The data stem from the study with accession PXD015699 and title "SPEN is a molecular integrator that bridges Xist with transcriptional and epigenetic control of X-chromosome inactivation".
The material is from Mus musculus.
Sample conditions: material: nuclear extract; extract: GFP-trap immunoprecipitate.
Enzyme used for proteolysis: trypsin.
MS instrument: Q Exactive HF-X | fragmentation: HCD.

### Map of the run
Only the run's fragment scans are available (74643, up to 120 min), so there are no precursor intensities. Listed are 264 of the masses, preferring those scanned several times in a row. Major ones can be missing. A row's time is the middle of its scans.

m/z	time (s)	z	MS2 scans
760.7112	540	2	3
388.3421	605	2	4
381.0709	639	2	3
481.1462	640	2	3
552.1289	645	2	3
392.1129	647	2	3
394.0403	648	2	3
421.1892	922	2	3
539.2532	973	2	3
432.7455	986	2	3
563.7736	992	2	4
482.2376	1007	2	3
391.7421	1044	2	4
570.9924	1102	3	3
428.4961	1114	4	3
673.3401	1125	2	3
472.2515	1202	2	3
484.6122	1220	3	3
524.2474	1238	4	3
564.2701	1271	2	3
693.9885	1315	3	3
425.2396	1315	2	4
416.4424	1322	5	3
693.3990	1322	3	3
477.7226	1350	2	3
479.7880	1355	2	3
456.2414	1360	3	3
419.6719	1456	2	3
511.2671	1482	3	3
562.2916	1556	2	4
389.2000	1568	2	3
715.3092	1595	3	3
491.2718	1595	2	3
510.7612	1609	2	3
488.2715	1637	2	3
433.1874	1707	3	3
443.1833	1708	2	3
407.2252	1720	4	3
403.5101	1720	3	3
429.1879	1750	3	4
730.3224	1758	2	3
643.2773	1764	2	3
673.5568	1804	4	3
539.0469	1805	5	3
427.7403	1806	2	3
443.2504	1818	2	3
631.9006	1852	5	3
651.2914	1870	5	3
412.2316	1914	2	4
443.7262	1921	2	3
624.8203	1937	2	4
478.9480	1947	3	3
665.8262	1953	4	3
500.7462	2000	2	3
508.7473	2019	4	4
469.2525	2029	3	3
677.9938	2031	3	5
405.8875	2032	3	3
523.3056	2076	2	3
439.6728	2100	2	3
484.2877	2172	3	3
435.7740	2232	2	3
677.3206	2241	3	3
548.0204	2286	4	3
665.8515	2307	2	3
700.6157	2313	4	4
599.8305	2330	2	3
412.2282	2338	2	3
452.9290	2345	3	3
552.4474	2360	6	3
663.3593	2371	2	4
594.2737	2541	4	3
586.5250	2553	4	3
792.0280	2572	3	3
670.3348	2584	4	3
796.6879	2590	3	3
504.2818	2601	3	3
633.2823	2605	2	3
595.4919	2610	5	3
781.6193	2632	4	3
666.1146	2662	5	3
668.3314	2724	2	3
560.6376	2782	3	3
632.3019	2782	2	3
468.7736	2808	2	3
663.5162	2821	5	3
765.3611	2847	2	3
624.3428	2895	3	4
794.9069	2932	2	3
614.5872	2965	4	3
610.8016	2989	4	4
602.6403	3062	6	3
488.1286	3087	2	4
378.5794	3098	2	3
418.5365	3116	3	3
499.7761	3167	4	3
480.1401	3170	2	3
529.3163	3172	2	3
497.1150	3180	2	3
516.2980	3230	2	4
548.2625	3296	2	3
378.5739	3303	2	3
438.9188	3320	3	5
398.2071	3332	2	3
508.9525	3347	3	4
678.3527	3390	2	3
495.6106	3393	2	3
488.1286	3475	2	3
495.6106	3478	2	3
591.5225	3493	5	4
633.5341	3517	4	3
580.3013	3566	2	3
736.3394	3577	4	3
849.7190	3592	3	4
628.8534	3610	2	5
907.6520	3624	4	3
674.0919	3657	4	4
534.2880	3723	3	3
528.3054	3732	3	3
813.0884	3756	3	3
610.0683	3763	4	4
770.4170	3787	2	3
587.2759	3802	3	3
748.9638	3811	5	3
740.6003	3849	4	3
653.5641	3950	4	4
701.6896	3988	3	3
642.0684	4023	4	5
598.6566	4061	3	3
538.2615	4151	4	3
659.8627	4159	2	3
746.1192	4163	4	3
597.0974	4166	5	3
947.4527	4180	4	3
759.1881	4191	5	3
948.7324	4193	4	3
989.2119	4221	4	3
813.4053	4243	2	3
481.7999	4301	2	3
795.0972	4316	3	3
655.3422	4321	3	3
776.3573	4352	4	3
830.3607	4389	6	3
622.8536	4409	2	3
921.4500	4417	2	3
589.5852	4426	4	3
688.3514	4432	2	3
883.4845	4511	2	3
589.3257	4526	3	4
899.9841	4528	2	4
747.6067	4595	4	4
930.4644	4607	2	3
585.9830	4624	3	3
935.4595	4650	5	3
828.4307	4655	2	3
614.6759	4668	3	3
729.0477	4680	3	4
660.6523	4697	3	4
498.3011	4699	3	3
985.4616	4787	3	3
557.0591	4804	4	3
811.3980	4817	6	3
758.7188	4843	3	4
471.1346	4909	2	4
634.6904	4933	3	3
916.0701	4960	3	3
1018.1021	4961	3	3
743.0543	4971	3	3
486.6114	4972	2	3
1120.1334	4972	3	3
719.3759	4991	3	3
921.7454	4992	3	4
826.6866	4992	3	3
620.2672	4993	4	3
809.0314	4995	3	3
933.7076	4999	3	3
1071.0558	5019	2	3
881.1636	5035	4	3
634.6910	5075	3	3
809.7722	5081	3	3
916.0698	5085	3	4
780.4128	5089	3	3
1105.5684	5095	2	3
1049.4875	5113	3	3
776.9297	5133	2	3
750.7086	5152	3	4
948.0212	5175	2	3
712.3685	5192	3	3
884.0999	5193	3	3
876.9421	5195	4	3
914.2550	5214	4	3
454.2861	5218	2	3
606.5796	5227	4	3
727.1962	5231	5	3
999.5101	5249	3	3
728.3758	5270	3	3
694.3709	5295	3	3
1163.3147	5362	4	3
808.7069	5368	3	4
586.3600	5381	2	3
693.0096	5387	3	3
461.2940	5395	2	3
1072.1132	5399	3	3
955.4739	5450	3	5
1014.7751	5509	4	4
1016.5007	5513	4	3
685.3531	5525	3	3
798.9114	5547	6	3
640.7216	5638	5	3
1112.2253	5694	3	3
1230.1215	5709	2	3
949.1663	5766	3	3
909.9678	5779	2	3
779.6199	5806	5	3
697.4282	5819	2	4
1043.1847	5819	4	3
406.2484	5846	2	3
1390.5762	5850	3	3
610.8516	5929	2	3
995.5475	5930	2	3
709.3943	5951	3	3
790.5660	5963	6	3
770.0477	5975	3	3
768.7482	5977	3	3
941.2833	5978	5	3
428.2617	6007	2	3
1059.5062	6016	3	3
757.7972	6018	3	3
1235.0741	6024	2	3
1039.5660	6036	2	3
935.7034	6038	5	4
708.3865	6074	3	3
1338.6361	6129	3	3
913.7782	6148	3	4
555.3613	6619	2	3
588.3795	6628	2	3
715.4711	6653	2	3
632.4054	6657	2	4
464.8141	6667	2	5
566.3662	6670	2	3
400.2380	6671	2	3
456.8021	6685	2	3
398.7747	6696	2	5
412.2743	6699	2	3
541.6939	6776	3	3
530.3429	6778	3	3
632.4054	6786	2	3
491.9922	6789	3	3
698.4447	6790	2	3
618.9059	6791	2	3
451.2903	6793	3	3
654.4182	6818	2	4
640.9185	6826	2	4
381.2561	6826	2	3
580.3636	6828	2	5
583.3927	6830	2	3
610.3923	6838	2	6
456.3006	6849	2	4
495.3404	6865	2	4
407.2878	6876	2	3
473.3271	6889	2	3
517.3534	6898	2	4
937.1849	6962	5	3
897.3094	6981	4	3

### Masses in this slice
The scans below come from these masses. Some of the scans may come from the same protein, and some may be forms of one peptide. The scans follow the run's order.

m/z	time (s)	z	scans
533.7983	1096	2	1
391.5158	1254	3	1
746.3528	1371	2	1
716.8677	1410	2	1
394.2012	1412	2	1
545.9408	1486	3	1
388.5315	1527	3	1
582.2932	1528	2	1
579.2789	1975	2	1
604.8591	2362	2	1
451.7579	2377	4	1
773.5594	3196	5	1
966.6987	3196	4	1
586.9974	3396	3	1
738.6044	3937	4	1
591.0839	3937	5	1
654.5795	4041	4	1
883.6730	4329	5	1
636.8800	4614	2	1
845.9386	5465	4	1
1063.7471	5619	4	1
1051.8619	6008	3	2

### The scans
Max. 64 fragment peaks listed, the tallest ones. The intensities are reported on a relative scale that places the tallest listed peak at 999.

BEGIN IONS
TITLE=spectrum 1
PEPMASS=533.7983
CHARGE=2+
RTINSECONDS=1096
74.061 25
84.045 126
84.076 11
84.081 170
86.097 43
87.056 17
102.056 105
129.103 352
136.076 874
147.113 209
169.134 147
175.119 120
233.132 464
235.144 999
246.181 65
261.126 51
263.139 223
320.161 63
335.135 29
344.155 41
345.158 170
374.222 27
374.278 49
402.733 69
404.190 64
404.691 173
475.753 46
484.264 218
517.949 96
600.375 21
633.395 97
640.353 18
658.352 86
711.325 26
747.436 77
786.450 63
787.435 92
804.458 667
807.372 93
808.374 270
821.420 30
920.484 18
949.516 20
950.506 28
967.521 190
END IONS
Interpretation: VYGNTGTKVK
Confidence: near certain, 99%
Protein: Pre-mRNA 3'-end-processing factor FIP1 (Fip1l1, Q9D824)
Assigned peaks: a2 at 235.144; Imm-Y at 136.076; y8 at 804.458; y1-18 at 129.103; b2 at 263.139; y9(2+) at 484.264; y1 at 147.113; y9 at 967.521; Imm-K-17 at 84.081; y6 at 633.395; y8-17 at 787.435; y7 at 747.436; y8(2+) at 402.733; y2 at 246.181; b3 at 320.161; y8-18 at 786.450; y3 at 374.278; y9-17(2+) at 475.753; b8 at 821.420; int YGN at 335.135; y7(2+) at 374.222; Imm-T at 74.061; y9-18 at 949.516; b9 at 920.484; Imm-N at 87.056

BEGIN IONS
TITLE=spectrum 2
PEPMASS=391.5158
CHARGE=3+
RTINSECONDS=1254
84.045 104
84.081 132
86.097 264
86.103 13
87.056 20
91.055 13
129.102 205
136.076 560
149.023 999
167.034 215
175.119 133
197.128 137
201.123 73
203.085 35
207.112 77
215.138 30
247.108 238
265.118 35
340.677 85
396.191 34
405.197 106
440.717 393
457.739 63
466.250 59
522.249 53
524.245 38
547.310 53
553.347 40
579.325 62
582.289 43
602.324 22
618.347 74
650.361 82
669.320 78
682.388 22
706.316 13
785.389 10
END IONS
Interpretation: EYAERGYER
Confidence: near certain, 99%
Protein: Pre-mRNA 3'-end-processing factor FIP1 (Fip1l1, Q9D824)
Assigned peaks: Imm-Y at 136.076; y7(2+) at 440.717; y1 at 175.119; y6(2+) at 405.197; Imm-E-18 at 84.045; y5(2+) at 340.677; y8(2+) at 522.249; y4 at 524.245; a2 at 265.118; y6-18(2+) at 396.191; b6 at 706.316

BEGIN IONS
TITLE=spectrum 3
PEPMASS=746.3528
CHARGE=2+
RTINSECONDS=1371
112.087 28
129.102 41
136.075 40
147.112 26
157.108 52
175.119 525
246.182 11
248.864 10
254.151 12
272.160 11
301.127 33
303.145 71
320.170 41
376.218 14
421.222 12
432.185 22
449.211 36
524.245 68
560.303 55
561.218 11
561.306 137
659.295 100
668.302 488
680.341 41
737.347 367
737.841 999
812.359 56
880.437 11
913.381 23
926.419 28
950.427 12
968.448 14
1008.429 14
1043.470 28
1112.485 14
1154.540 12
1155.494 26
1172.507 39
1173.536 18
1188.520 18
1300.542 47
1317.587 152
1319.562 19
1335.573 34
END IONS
Interpretation: YREYAERGYER
Confidence: near certain, 99%
Protein: Pre-mRNA 3'-end-processing factor FIP1 (Fip1l1, Q9D824)
Assigned peaks: precursor-17(2+) at 737.841; y1 at 175.119; precursor-18(2+) at 737.347; b10 at 1317.587; b10(2+) at 659.295; b2-17 at 303.145; y4 at 524.245; b6 at 812.359; y1-18 at 157.108; b10-17 at 1300.542; b2 at 320.170; y5 at 680.341; Imm-Y at 136.075; b3 at 449.211; Imm-R-17 at 112.087; y8 at 1043.470; y9-17 at 1155.494; b3-17 at 432.185; b9 at 1188.520; b7 at 968.448; a3 at 421.222; y9-18 at 1154.540; y7 at 880.437

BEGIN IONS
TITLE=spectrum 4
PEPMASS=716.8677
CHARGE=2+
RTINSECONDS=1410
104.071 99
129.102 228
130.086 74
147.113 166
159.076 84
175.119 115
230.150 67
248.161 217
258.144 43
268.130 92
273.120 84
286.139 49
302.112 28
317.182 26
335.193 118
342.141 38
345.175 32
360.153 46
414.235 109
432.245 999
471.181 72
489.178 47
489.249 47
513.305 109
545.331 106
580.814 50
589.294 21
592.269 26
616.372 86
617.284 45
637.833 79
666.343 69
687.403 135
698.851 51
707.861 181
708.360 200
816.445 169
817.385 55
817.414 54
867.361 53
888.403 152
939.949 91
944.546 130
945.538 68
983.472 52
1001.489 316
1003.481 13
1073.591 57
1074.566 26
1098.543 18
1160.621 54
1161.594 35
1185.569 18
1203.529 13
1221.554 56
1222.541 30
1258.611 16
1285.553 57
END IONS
Interpretation: TGNSEKEAALPSTK
Confidence: near certain, 99%
Protein: Pre-mRNA 3'-end-processing factor FIP1 (Fip1l1, Q9D824)
Assigned peaks: y4 at 432.245; b10 at 1001.489; y1-18 at 129.102; y2 at 248.161; precursor-17(2+) at 708.360; precursor-18(2+) at 707.861; y8 at 816.445; y1 at 147.113; b9 at 888.403; y7 at 687.403; y9 at 944.546; y3 at 335.193; y4-18 at 414.235; y5 at 545.331; int PST-18 at 268.130; y6 at 616.372; b3 at 273.120; b2 at 159.076; y12(2+) at 637.833; y1-17 at 130.086; b5-18 at 471.181; y13(2+) at 666.343; y2-18 at 230.150; y10 at 1073.591; y11 at 1160.621; b10-18 at 983.472; y11(2+) at 580.814; int PST at 286.139; b4 at 360.153; b6 at 617.284; int EK at 258.144; b4-18 at 342.141; int SEK at 345.175; y3-18 at 317.182; a6 at 589.294; b11 at 1098.543; b12 at 1185.569

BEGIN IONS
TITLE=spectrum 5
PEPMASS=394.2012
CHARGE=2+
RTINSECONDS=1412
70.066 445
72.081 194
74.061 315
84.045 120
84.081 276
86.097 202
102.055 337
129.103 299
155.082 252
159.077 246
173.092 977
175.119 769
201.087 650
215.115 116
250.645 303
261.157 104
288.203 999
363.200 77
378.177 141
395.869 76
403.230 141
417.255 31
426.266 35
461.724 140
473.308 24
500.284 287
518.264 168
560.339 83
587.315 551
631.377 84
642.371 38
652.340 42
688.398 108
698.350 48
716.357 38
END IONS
Interpretation: AESPDLR
Confidence: near certain, 99%
Protein: Pre-mRNA 3'-end-processing factor FIP1 (Fip1l1, Q9D824)
Assigned peaks: y2 at 288.203; a2 at 173.092; y1 at 175.119; b2 at 201.087; y5 at 587.315; Imm-P at 70.066; Imm-E at 102.055; y4(2+) at 250.645; y4 at 500.284; Imm-L/I at 86.097; y3 at 403.230; Imm-E-18 at 84.045; y6-18 at 698.350; y6 at 716.357

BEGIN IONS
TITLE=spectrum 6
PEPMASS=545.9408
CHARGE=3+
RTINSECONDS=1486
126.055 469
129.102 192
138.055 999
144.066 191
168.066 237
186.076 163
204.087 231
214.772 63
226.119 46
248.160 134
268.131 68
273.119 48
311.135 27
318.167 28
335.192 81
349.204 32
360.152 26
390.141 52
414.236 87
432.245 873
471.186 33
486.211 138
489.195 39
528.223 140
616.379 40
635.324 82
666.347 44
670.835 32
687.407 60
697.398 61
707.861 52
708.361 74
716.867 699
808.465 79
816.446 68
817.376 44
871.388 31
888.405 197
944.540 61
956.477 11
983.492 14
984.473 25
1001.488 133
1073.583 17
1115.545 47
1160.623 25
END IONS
Interpretation: TGNSEKEAALPSTK with O-linked sugar of composition HexNAc1 (+203.079 Da); the site is not settled
Confidence: very likely, 90%
Protein: Pre-mRNA 3'-end-processing factor FIP1 (Fip1l1, Q9D824)
Assigned peaks: oxonium HexNAc fragment at 138.055; y4 at 432.245; Y0(2+) at 716.867; oxonium HexNAc-2H2O at 168.066; oxonium HexNAc at 204.087; b9 at 888.405; y1-18 at 129.102; oxonium HexNAc fragment at 144.066; oxonium HexNAc-H2O at 186.076; y2 at 248.160; b10 at 1001.488; y4-18 at 414.236; y3 at 335.192; y8 at 816.446; y9 at 944.540; y7 at 687.407; b3 at 273.119; b8 at 817.376; y13(2+) at 666.347; b5 at 489.195; b5-18 at 471.186; b9-17 at 871.388; y3-17 at 318.167; b4 at 360.152; b10-17 at 984.473; y11 at 1160.623; y10 at 1073.583

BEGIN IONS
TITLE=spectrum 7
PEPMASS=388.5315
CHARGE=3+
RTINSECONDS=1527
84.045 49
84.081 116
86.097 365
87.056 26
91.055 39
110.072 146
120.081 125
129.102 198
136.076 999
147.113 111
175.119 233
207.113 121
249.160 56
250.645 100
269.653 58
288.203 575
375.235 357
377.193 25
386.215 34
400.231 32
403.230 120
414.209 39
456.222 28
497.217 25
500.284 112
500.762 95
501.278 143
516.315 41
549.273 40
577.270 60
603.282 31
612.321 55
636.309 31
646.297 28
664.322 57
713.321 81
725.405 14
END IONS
Relative to scan 5, this peptide measures about 376.18 Da heavier. Recurring here: scan 5's y1, y2, y3, y4 and y4(2+). Shifted by that mass: that scan's b2 to 577.270 (b5 here).
Interpretation: YGRAESPDLR
Confidence: near certain, 99%
Protein: Pre-mRNA 3'-end-processing factor FIP1 (Fip1l1, Q9D824)
Assigned peaks: Imm-Y at 136.076; y2 at 288.203; Imm-L/I at 86.097; y1 at 175.119; y3 at 403.230; y4 at 500.284; y4(2+) at 250.645; y9(2+) at 500.762; b5 at 577.270; Imm-E-18 at 84.045; int GRAE at 414.209; b6-18 at 646.297; b3 at 377.193

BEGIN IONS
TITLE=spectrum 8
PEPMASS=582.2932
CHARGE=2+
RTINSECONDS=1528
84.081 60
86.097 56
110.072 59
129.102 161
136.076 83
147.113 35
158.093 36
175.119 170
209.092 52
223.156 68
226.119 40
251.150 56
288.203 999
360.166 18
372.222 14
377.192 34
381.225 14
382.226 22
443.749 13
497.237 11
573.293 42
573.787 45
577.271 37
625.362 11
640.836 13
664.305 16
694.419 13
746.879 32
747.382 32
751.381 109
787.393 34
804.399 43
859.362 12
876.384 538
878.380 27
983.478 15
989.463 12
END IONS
Same neutral mass as scan 7, at another charge and at about the same time. The peaks in common include scan 7's b3, b5, y1 and y2.
Interpretation: YGRAESPDLR
Confidence: near certain, 98%
Protein: Pre-mRNA 3'-end-processing factor FIP1 (Fip1l1, Q9D824)
Assigned peaks: y2 at 288.203; b8 at 876.384; y1 at 175.119; Imm-Y at 136.076; Imm-L/I at 86.097; precursor-18(2+) at 573.293; b5 at 577.271; y1-17 at 158.093; b3 at 377.192; y7 at 787.393; b3-17 at 360.166; b6 at 664.305; b9 at 989.463; b8-17 at 859.362

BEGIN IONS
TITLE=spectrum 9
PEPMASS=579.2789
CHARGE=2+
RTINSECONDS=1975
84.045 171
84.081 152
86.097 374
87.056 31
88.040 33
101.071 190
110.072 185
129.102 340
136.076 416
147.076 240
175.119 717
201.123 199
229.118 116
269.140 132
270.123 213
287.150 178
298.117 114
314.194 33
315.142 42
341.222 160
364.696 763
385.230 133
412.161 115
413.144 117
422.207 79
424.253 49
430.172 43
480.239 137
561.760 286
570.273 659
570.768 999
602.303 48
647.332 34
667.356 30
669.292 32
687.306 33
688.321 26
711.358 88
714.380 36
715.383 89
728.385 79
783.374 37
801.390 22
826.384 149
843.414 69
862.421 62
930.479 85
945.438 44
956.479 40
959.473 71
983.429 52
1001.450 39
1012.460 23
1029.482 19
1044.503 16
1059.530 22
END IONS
Interpretation: QWDYYARR
Confidence: very likely, 95%
Protein: Pre-mRNA 3'-end-processing factor FIP1 (Fip1l1, Q9D824)
Assigned peaks: precursor-17(2+) at 570.768; y5(2+) at 364.696; y1 at 175.119; precursor-18(2+) at 570.273; Imm-Y at 136.076; a1 at 101.071; a2 at 287.150; Imm-Q-17 at 84.045; y6-17 at 826.384; y3-17 at 385.230; b3-17 at 413.144; b3-18 at 412.161; b2-17 at 298.117; y5-17 at 711.358; y5 at 728.385; y6(2+) at 422.207; y6 at 843.414; b7 at 983.429; b3 at 430.172; b2 at 315.142; Imm-D at 88.040; y2-17 at 314.194; y7-17 at 1012.460; y7 at 1029.482

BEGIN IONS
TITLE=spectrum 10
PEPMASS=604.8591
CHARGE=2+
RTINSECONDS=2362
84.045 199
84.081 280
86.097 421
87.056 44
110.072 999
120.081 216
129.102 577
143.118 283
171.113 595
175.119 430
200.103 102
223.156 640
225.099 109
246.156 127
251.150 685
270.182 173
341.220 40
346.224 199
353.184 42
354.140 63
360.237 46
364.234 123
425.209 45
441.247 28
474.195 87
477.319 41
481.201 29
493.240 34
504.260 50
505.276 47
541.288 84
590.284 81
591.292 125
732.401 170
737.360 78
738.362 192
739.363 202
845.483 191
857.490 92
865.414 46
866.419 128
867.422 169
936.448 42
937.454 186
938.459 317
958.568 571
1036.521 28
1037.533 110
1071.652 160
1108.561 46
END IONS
Interpretation: HLLISQQTLR
Confidence: near certain, 99%
Protein: Putative ribosome-binding factor A, mitochondrial (Rbfa, Q6P3B9)
Assigned peaks: Imm-H at 110.072; b2 at 251.150; a2 at 223.156; y8 at 958.568; y1 at 175.119; Imm-L/I at 86.097; Imm-Q-17 at 84.045; b3-18 at 346.224; y7 at 845.483; y6 at 732.401; y9 at 1071.652; b3 at 364.234; b4 at 477.319

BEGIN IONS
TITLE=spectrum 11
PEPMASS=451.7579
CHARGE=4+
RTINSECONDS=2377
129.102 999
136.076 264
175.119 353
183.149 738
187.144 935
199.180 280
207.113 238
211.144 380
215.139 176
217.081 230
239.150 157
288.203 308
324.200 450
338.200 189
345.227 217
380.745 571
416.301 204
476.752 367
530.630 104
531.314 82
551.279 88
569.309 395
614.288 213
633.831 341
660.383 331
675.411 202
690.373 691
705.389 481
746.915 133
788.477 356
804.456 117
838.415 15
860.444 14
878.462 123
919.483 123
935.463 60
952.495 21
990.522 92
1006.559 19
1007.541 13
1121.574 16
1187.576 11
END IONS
Interpretation: TLPILEGKPPERPSNR
Confidence: very likely, 90%
Protein: Splicing factor, suppressor of white-apricot homolog (Sfswap, Q3USH5)
Assigned peaks: a2 at 187.144; y12(2+) at 690.373; y10(2+) at 569.309; y8(2+) at 476.752; y1 at 175.119; y11(2+) at 633.831; b2 at 215.139; y13(2+) at 746.915; y14(3+) at 530.630; y8-17 at 935.463; y8 at 952.495; y7-17 at 838.415
Apparently also in the isolation window: FSEADVSSDLRK [z=3] - y3 at 416.301; y6 at 705.389; y7 at 804.456; y8 at 919.483; y9 at 990.522

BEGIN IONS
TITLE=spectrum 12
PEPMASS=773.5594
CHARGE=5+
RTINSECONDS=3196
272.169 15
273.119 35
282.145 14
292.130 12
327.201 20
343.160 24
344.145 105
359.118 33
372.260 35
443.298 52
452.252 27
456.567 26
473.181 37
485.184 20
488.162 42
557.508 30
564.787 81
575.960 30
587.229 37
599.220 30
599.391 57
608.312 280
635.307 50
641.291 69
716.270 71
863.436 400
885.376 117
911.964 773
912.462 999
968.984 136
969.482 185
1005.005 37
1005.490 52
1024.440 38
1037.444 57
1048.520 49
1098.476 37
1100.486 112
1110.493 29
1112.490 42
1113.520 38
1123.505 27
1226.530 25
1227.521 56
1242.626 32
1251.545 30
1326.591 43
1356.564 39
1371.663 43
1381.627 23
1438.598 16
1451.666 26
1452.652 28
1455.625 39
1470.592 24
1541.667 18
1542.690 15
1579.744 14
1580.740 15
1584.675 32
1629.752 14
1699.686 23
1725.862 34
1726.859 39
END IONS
Interpretation: DLDENEVERPEEENASANPPSGIEEEAAENGVAKPK
Confidence: very likely, 90%
Protein: Pre-mRNA 3'-end-processing factor FIP1 (Fip1l1, Q9D824)
Assigned peaks: y18(2+) M+1 at 912.462; y18(2+) at 911.964; y17(2+) at 863.436; y18(3+) at 608.312; y19(2+) M+1 at 969.482; y19(2+) at 968.984; b15(2+) at 885.376; b9 at 1100.486; b3 at 344.145; b6 at 716.270; y6 at 599.391; y4 at 443.298; y13 at 1371.663; b11 at 1326.591; int DENE at 488.162; y17 M+1 at 1726.859; b12 at 1455.625; b5 at 587.229; y3 at 372.260; int NAS at 273.119; y17 at 1725.862; int DEN at 359.118; y12 at 1242.626; b13 at 1584.675; y17(3+) at 575.960; int PPSGI at 452.252; int NEV at 343.160; b12-17 at 1438.598; int PPS at 282.145

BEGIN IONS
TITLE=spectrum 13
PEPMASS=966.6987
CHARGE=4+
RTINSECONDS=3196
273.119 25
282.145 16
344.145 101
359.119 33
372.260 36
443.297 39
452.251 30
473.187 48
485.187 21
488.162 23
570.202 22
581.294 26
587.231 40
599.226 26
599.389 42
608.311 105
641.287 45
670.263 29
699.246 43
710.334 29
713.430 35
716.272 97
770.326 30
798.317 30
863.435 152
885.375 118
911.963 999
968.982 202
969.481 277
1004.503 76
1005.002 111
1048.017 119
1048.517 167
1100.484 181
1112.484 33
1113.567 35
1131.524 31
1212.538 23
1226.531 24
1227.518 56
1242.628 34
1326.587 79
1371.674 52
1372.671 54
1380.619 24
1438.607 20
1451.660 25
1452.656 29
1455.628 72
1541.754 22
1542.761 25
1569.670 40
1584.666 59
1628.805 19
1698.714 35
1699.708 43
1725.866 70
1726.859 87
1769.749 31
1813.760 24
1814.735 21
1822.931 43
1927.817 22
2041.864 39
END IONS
Same neutral mass as scan 12, at another charge and at about the same time. The peaks in common include scan 12's y6, y12, y13, y17, y17(2+), y18(2+), y18(3+) and y19(2+).
Interpretation: DLDENEVERPEEENASANPPSGIEEEAAENGVAKPK
Confidence: near certain, 99%
Protein: Pre-mRNA 3'-end-processing factor FIP1 (Fip1l1, Q9D824)
Assigned peaks: y18(2+) at 911.963; y19(2+) M+1 at 969.481; y19(2+) at 968.982; b9 at 1100.484; y21(2+) M+1 at 1048.517; y17(2+) at 863.435; y21(2+) at 1048.017; b15(2+) at 885.375; y20(2+) M+1 at 1005.002; y18(3+) at 608.311; b3 at 344.145; b6 at 716.272; y17 M+1 at 1726.859; b11 at 1326.587; y20(2+) at 1004.503; b12 at 1455.628; y17 at 1725.866; b13 at 1584.666; y13 M+1 at 1372.671; y13 at 1371.674; b4 at 473.187; b6-17 at 699.246; y18 at 1822.931; b14 M+1 at 1699.708; y6 at 599.389; b5 at 587.231; y4 at 443.297; b18 at 2041.864; y3 at 372.260; b14 at 1698.714; y7 at 713.430; y12 at 1242.628; int DEN at 359.119; b15 at 1769.749; int PPSGI at 452.251; b7-17 at 798.317; int PEEENA at 670.263; int PPSGIE at 581.294; int PEEEN at 599.226; int NAS at 273.119; int DENE at 488.162; b5-17 at 570.202; b17 at 1927.817; int PEEE at 485.187; b12-17 at 1438.607; y16 at 1628.805; int PPS at 282.145

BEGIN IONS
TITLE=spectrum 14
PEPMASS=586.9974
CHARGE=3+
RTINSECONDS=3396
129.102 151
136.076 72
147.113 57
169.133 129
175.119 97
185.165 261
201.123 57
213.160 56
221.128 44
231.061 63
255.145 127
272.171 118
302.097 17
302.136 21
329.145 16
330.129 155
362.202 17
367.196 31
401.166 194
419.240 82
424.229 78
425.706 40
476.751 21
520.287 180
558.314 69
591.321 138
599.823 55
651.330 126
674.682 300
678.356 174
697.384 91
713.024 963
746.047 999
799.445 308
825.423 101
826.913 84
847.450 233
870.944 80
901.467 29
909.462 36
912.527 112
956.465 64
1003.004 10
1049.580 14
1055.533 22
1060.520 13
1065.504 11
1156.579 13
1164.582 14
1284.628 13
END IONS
Interpretation: IRMGLEVIPVTSTTNK
Confidence: very likely, 90%
Protein: Pre-mRNA 3'-end-processing factor FIP1 (Fip1l1, Q9D824)
Assigned peaks: b7 at 799.445; y8 at 847.450; y1-18 at 129.102; y6 at 651.330; b8 at 912.527; y8(2+) at 424.229; y1 at 147.113; y3 at 362.202

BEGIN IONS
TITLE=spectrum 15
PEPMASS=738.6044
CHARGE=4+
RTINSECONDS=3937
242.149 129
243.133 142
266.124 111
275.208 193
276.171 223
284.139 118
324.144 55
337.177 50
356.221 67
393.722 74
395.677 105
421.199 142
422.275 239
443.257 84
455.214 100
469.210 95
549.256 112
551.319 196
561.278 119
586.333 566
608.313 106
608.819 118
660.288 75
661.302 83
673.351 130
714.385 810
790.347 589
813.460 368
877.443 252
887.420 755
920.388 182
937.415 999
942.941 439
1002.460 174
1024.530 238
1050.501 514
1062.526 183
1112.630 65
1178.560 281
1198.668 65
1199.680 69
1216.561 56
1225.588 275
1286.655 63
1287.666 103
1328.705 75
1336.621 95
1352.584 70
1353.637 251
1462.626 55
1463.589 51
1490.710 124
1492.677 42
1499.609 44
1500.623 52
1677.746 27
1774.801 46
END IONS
Interpretation: NDQRFEFLQPWHQYNAYYEFKK
Confidence: near certain, 99%
Protein: Splicing factor, suppressor of white-apricot homolog (Sfswap, Q3USH5)
Assigned peaks: b7 at 937.415; y5 at 714.385; y13(2+) at 887.420; b6 at 790.347; b8 at 1050.501; y14-17(2+) at 942.941; b9 at 1178.560; y9 at 1225.588; y6 at 877.443; y10 at 1353.637; y3 at 422.275; int FK at 276.171; y4 at 551.319; y2 at 275.208; y8 at 1062.526; b7-17 at 920.388; b15(2+) at 1002.460; int PWH at 421.199; int LQ at 242.149; y11 at 1490.710; int QRFE at 561.278; int PW at 284.139; int QPWH at 549.256; int HQ at 266.124; b6(2+) at 395.677; b7(2+) at 469.210; y10-17 at 1336.621; b5 at 661.302; int WH at 324.144

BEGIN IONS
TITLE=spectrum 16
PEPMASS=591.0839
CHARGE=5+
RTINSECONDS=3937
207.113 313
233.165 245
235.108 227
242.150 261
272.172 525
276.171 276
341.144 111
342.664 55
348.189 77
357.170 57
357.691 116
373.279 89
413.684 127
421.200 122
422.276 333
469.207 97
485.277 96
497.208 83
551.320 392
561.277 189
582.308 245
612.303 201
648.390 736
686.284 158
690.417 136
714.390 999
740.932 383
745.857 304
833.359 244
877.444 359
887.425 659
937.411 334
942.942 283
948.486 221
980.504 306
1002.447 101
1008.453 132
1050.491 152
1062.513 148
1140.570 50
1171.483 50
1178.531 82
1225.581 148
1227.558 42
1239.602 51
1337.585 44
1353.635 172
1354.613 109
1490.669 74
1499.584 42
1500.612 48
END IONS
Same neutral mass as scan 15, in a different charge state and at about the same time. Recurring here: that scan's y3, y4, y5, y6, y8, y9, y10 and y13(2+).
Interpretation: NDQRFEFLQPWHQYNAYYEFKK
Confidence: near certain, 99%
Protein: Splicing factor, suppressor of white-apricot homolog (Sfswap, Q3USH5)
Assigned peaks: y5 at 714.390; y13(2+) at 887.425; y4 at 551.320; y6 at 877.444; b7 at 937.411; y3 at 422.276; int AY-28 at 207.113; y11(2+) at 745.857; y14-17(2+) at 942.942; int FK at 276.171; int LQ at 242.150; int AY at 235.108; y7 at 948.486; int QRFE at 561.277; y10 at 1353.635; b8 at 1050.491; y9 at 1225.581; y8 at 1062.513; y5(2+) at 357.691; b15(2+) at 1002.447; b7(2+) at 469.207; b4-17 at 497.208; b9 at 1178.531; y11 at 1490.669

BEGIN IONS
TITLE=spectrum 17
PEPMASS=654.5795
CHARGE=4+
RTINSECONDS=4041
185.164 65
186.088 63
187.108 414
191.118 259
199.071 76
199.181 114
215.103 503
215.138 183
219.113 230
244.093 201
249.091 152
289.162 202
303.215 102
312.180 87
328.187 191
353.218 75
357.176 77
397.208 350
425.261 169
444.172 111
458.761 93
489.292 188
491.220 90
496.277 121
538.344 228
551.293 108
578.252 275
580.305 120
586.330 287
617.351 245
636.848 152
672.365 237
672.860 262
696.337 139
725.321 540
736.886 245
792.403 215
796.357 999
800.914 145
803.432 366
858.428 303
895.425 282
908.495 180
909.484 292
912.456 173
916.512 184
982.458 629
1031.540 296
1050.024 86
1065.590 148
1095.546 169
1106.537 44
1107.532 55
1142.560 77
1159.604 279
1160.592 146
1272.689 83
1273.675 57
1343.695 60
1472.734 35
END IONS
Interpretation: AFIANFQDNLHSVNRDLNELER
Confidence: toss-up, 60%
Not ruled out: anything else (toss-up, 40%)
Protein: Mediator of RNA polymerase II transcription subunit 27 (Med27, Q9DB40), if the peptide is right
Assigned peaks: y11(2+) at 672.860; a2 at 191.118; b2 at 219.113; b7 at 792.403; y15(2+) at 912.456; y17(2+) at 1050.024; y19(2+) at 1142.560
Apparently also in the isolation window: M(+15.99)TDQEAIQDLWQWRK [z=3] - b2 at 249.091; y2 at 303.215; y3 at 489.292; y4 at 617.351; y5 at 803.432; y6 at 916.512; y7 at 1031.540; y8 at 1159.604; y9 at 1272.689

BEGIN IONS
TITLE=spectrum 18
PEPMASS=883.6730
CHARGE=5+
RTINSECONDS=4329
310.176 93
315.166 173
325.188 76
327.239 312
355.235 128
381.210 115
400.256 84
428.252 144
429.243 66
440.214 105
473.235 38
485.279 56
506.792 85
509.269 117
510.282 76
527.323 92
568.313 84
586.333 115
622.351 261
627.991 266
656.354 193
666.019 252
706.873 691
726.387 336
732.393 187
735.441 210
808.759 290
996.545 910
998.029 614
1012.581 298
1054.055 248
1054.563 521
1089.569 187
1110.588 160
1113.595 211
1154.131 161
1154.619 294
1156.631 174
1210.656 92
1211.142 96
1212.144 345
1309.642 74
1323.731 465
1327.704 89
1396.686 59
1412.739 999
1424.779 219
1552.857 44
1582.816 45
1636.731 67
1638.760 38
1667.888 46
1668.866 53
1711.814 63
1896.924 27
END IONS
Interpretation: LSNLVGKPSENHPLHNSGLLSLDPVQDKTPLYSQLLQAYK
Confidence: very likely, 90%
Protein: Mediator of RNA polymerase II transcription subunit 27 (Med27, Q9DB40)
Assigned peaks: y17(2+) at 996.545; b19(2+) at 998.029; b20(2+) at 1054.563; y11 at 1323.731; b23(2+) at 1212.144; b22(2+) at 1154.619; b18(3+) at 627.991; y5 at 622.351; y18(2+) at 1054.055; y12 at 1424.779; y9 at 1113.595; y6 at 735.441; b21(3+) at 732.393; b21-17(2+) at 1089.569; b3 at 315.166; y20(2+) at 1154.131; y19(2+) at 1110.588; b4 at 428.252; int QLL at 355.235; y4 at 509.269; y3 at 381.210; int DPVQ at 440.214; y2 at 310.176; b5 at 527.323; y21(2+) at 1210.656; a4 at 400.256; int PVQDK at 568.313; int PVQ at 325.188; y14 at 1667.888; y13 at 1552.857; int QDKT at 473.235

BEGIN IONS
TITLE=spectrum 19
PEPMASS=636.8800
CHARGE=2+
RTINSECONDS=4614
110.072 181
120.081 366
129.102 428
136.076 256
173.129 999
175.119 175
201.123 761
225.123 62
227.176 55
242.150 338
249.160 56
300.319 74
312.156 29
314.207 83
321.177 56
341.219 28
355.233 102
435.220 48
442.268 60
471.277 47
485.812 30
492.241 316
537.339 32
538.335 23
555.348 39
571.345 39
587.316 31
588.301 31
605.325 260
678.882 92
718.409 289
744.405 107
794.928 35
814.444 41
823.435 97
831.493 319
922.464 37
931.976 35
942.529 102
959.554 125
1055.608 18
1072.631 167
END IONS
Interpretation: TVLQLLLGNSSK
Confidence: near certain, 99%
Protein: Nuclear receptor-interacting protein 1 (Nrip1, Q8CBD1)
Assigned peaks: a2 at 173.129; b2 at 201.123; y1-18 at 129.102; int LQ at 242.150; y8 at 831.493; y5 at 492.241; y7 at 718.409; y6 at 605.325; y10 at 1072.631; y9 at 959.554; y9-17 at 942.529; int LQL at 355.233; b3 at 314.207; b4 at 442.268; y3 at 321.177; int LL at 227.176; y4 at 435.220; y9-18(2+) at 471.277; b5 at 555.348; b5-18 at 537.339; y6-18 at 587.316; y6-17 at 588.301; int VLQ at 341.219; y10-17 at 1055.608

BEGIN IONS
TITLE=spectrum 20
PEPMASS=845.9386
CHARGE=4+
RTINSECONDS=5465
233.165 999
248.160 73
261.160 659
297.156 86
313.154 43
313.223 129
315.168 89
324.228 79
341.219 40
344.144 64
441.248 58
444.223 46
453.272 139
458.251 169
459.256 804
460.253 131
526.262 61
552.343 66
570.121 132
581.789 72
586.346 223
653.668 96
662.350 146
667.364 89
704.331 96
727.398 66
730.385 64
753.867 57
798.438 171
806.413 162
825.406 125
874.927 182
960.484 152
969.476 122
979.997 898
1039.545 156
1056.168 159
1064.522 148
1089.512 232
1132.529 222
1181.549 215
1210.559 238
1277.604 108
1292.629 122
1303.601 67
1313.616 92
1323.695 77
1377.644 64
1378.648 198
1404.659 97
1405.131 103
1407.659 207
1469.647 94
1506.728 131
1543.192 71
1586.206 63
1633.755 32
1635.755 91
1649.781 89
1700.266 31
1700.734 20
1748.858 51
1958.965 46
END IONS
Interpretation: VKGVDLDAPGSINGVPLLEVDLDSFEDKPWR
Confidence: very likely, 90%
Protein: Pre-mRNA 3'-end-processing factor FIP1 (Fip1l1, Q9D824)
Assigned peaks: y16(2+) at 979.997; y4 at 586.346; y11 at 1407.659; y14(2+) at 874.927; b8 at 798.438; y3 at 458.251; b11 at 1039.545; y8 at 1064.522; b14(2+) at 662.350; int PLLE at 453.272; y12 at 1506.728; y10 at 1292.629; y11(2+) at 704.331; y16(3+) at 653.668; y13 at 1635.755; int PLLEVD at 667.364; int SIN at 315.168; int SIN-18 at 297.156; int PLL at 324.228; b14 at 1323.695; b7 at 727.398; int PLLEV at 552.343; int DLD at 344.144; int PGSING at 526.262; y12(2+) at 753.867; y14 at 1748.858; int APGS at 313.154

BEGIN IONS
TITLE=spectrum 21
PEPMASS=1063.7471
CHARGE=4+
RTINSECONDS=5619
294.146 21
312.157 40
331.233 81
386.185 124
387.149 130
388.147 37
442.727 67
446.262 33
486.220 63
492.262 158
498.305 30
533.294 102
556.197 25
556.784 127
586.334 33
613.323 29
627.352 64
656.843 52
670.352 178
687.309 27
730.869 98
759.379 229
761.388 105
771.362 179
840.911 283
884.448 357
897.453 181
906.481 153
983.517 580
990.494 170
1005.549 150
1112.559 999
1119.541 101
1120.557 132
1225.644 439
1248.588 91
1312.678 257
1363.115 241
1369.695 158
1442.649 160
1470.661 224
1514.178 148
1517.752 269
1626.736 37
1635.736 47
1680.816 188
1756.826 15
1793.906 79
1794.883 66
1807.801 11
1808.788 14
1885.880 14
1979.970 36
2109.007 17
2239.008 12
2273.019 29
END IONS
Interpretation: (+42.01)-SAGEVERLVELSGGTGGDEEEEWLYGGPWDVHVHSDLAK
Confidence: near certain, 99%
Protein: Pre-mRNA 3'-end-processing factor FIP1 (Fip1l1, Q9D824)
Assigned peaks: b10 at 1112.559; b9 at 983.517; b11 at 1225.644; b8 at 884.448; y15(2+) at 840.911; y14 at 1517.752; b12 at 1312.678; y24(2+) at 1363.115; y14(2+) at 759.379; y27(2+) at 1470.661; y15 at 1680.816; y16(2+) at 897.453; b7 at 771.362; y6 at 670.352; y17(2+) at 990.494; b9(2+) at 492.262; b13 at 1369.695; y8 at 906.481; y9 at 1005.549; y28(2+) at 1514.178; b4 at 387.149; b10(2+) at 556.784; b7(2+) at 386.185; y5 at 533.294; y19(2+) at 1119.541; y13(2+) at 730.869; y21(2+) at 1248.588; y3 at 331.233; y16 at 1793.906; b8(2+) at 442.727; b5 at 486.220; b12(2+) at 656.843; y30-17(2+) at 1626.736; y17 at 1979.970; y4 at 446.262; int VERL at 498.305; b22 at 2273.019; b11(2+) at 613.323; y18 at 2109.007; b18 at 1756.826; b19 at 1885.880

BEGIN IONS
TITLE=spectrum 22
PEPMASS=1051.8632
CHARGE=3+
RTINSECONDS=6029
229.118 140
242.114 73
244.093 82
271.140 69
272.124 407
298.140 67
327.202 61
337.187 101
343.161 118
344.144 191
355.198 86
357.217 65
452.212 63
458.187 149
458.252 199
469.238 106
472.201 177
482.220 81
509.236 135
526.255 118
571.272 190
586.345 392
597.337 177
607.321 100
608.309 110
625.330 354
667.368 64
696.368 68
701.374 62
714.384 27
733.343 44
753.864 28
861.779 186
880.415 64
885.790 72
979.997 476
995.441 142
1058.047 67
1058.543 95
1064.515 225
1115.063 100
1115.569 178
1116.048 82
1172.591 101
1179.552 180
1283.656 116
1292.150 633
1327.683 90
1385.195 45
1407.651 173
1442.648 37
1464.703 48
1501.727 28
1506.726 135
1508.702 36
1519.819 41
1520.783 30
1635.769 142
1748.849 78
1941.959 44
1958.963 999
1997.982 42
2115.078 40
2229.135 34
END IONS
Relative to scan 20, this peptide measures about 227.16 Da lighter. Recurring here: that scan's y4, y8, y11, y12, y12(2+), y13, y14 and y16(2+). Shifted by that mass: that scan's b8 to 571.272 (b6 here).
Interpretation: GVDLDAPGSINGVPLLEVDLDSFEDKPWR
Confidence: near certain, 99%
Protein: Pre-mRNA 3'-end-processing factor FIP1 (Fip1l1, Q9D824)
Assigned peaks: y16 at 1958.963; y23(2+) at 1292.150; y16(2+) at 979.997; b3 at 272.124; y4 at 586.345; y8 at 1064.515; y3 at 458.252; int DLD at 344.144; b6 at 571.272; y9 at 1179.552; y19(2+) M+1 at 1115.569; y11 at 1407.651; y13 at 1635.769; int DL at 229.118; y12 at 1506.726; y23-17(2+) at 1283.656; int PGSIN at 469.238; y19(2+) at 1115.063; y18(2+) M+1 at 1058.543; y24(2+) at 1327.683; int PGSI at 355.198; b5-18 at 482.220; y14 at 1748.849; int PGS at 242.114; int NGV at 271.140; y18(2+) at 1058.047; int PLLEVD at 667.368; y5 at 701.374; y25(2+) at 1385.195; y16-17 at 1941.959; y18 at 2115.078; y19 at 2229.135; y12(2+) at 753.864

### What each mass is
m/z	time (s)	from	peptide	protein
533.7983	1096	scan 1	VYGNTGTKVK	Fip1l1
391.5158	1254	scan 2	EYAERGYER	Fip1l1
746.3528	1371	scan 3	YREYAERGYER	Fip1l1
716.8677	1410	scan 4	TGNSEKEAALPSTK	Fip1l1
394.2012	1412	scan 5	AESPDLR	Fip1l1
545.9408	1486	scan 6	TGNSEKEAALPSTK with O-linked sugar of composition HexNAc1 (+203.079 Da) (unlocalised)	Fip1l1
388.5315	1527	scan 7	YGRAESPDLR	Fip1l1
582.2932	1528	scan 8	YGRAESPDLR	Fip1l1
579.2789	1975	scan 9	QWDYYARR	Fip1l1
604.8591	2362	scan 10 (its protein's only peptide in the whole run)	HLLISQQTLR	Rbfa (rests on one peptide)
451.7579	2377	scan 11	TLPILEGKPPERPSNR	Sfswap
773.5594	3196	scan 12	DLDENEVERPEEENASANPPSGIEEEAAENGVAKPK	Fip1l1
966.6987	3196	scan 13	DLDENEVERPEEENASANPPSGIEEEAAENGVAKPK	Fip1l1
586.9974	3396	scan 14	IRMGLEVIPVTSTTNK	Fip1l1
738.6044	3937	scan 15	NDQRFEFLQPWHQYNAYYEFKK	Sfswap
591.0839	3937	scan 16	NDQRFEFLQPWHQYNAYYEFKK	Sfswap
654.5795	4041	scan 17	AFIANFQDNLHSVNRDLNELER (uncertain)	Med27, if the peptide is right
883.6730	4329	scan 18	LSNLVGKPSENHPLHNSGLLSLDPVQDKTPLYSQLLQAYK	Med27
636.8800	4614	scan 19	TVLQLLLGNSSK	Nrip1
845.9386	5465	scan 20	VKGVDLDAPGSINGVPLLEVDLDSFEDKPWR	Fip1l1
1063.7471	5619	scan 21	(+42.01)-SAGEVERLVELSGGTGGDEEEEWLYGGPWDVHVHSDLAK	Fip1l1
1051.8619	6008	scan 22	GVDLDAPGSINGVPLLEVDLDSFEDKPWR	Fip1l1

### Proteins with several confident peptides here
- Scans 1, 2, 3, 4, 5, 6, 7, 8, 9, 12, 13, 14, 20, 21 and 22: 12 peptides of Pre-mRNA 3'-end-processing factor FIP1 (Fip1l1, Q9D824). These scans cover residues 2-76, 127-165, 194-209, 217-230, 275-284, 435-442 and 494-504 of its 581 residues.
- Scans 11, 15 and 16: 2 peptides of Splicing factor, suppressor of white-apricot homolog (Sfswap, Q3USH5). These scans cover residues 481-502 and 726-741 of its 945 residues.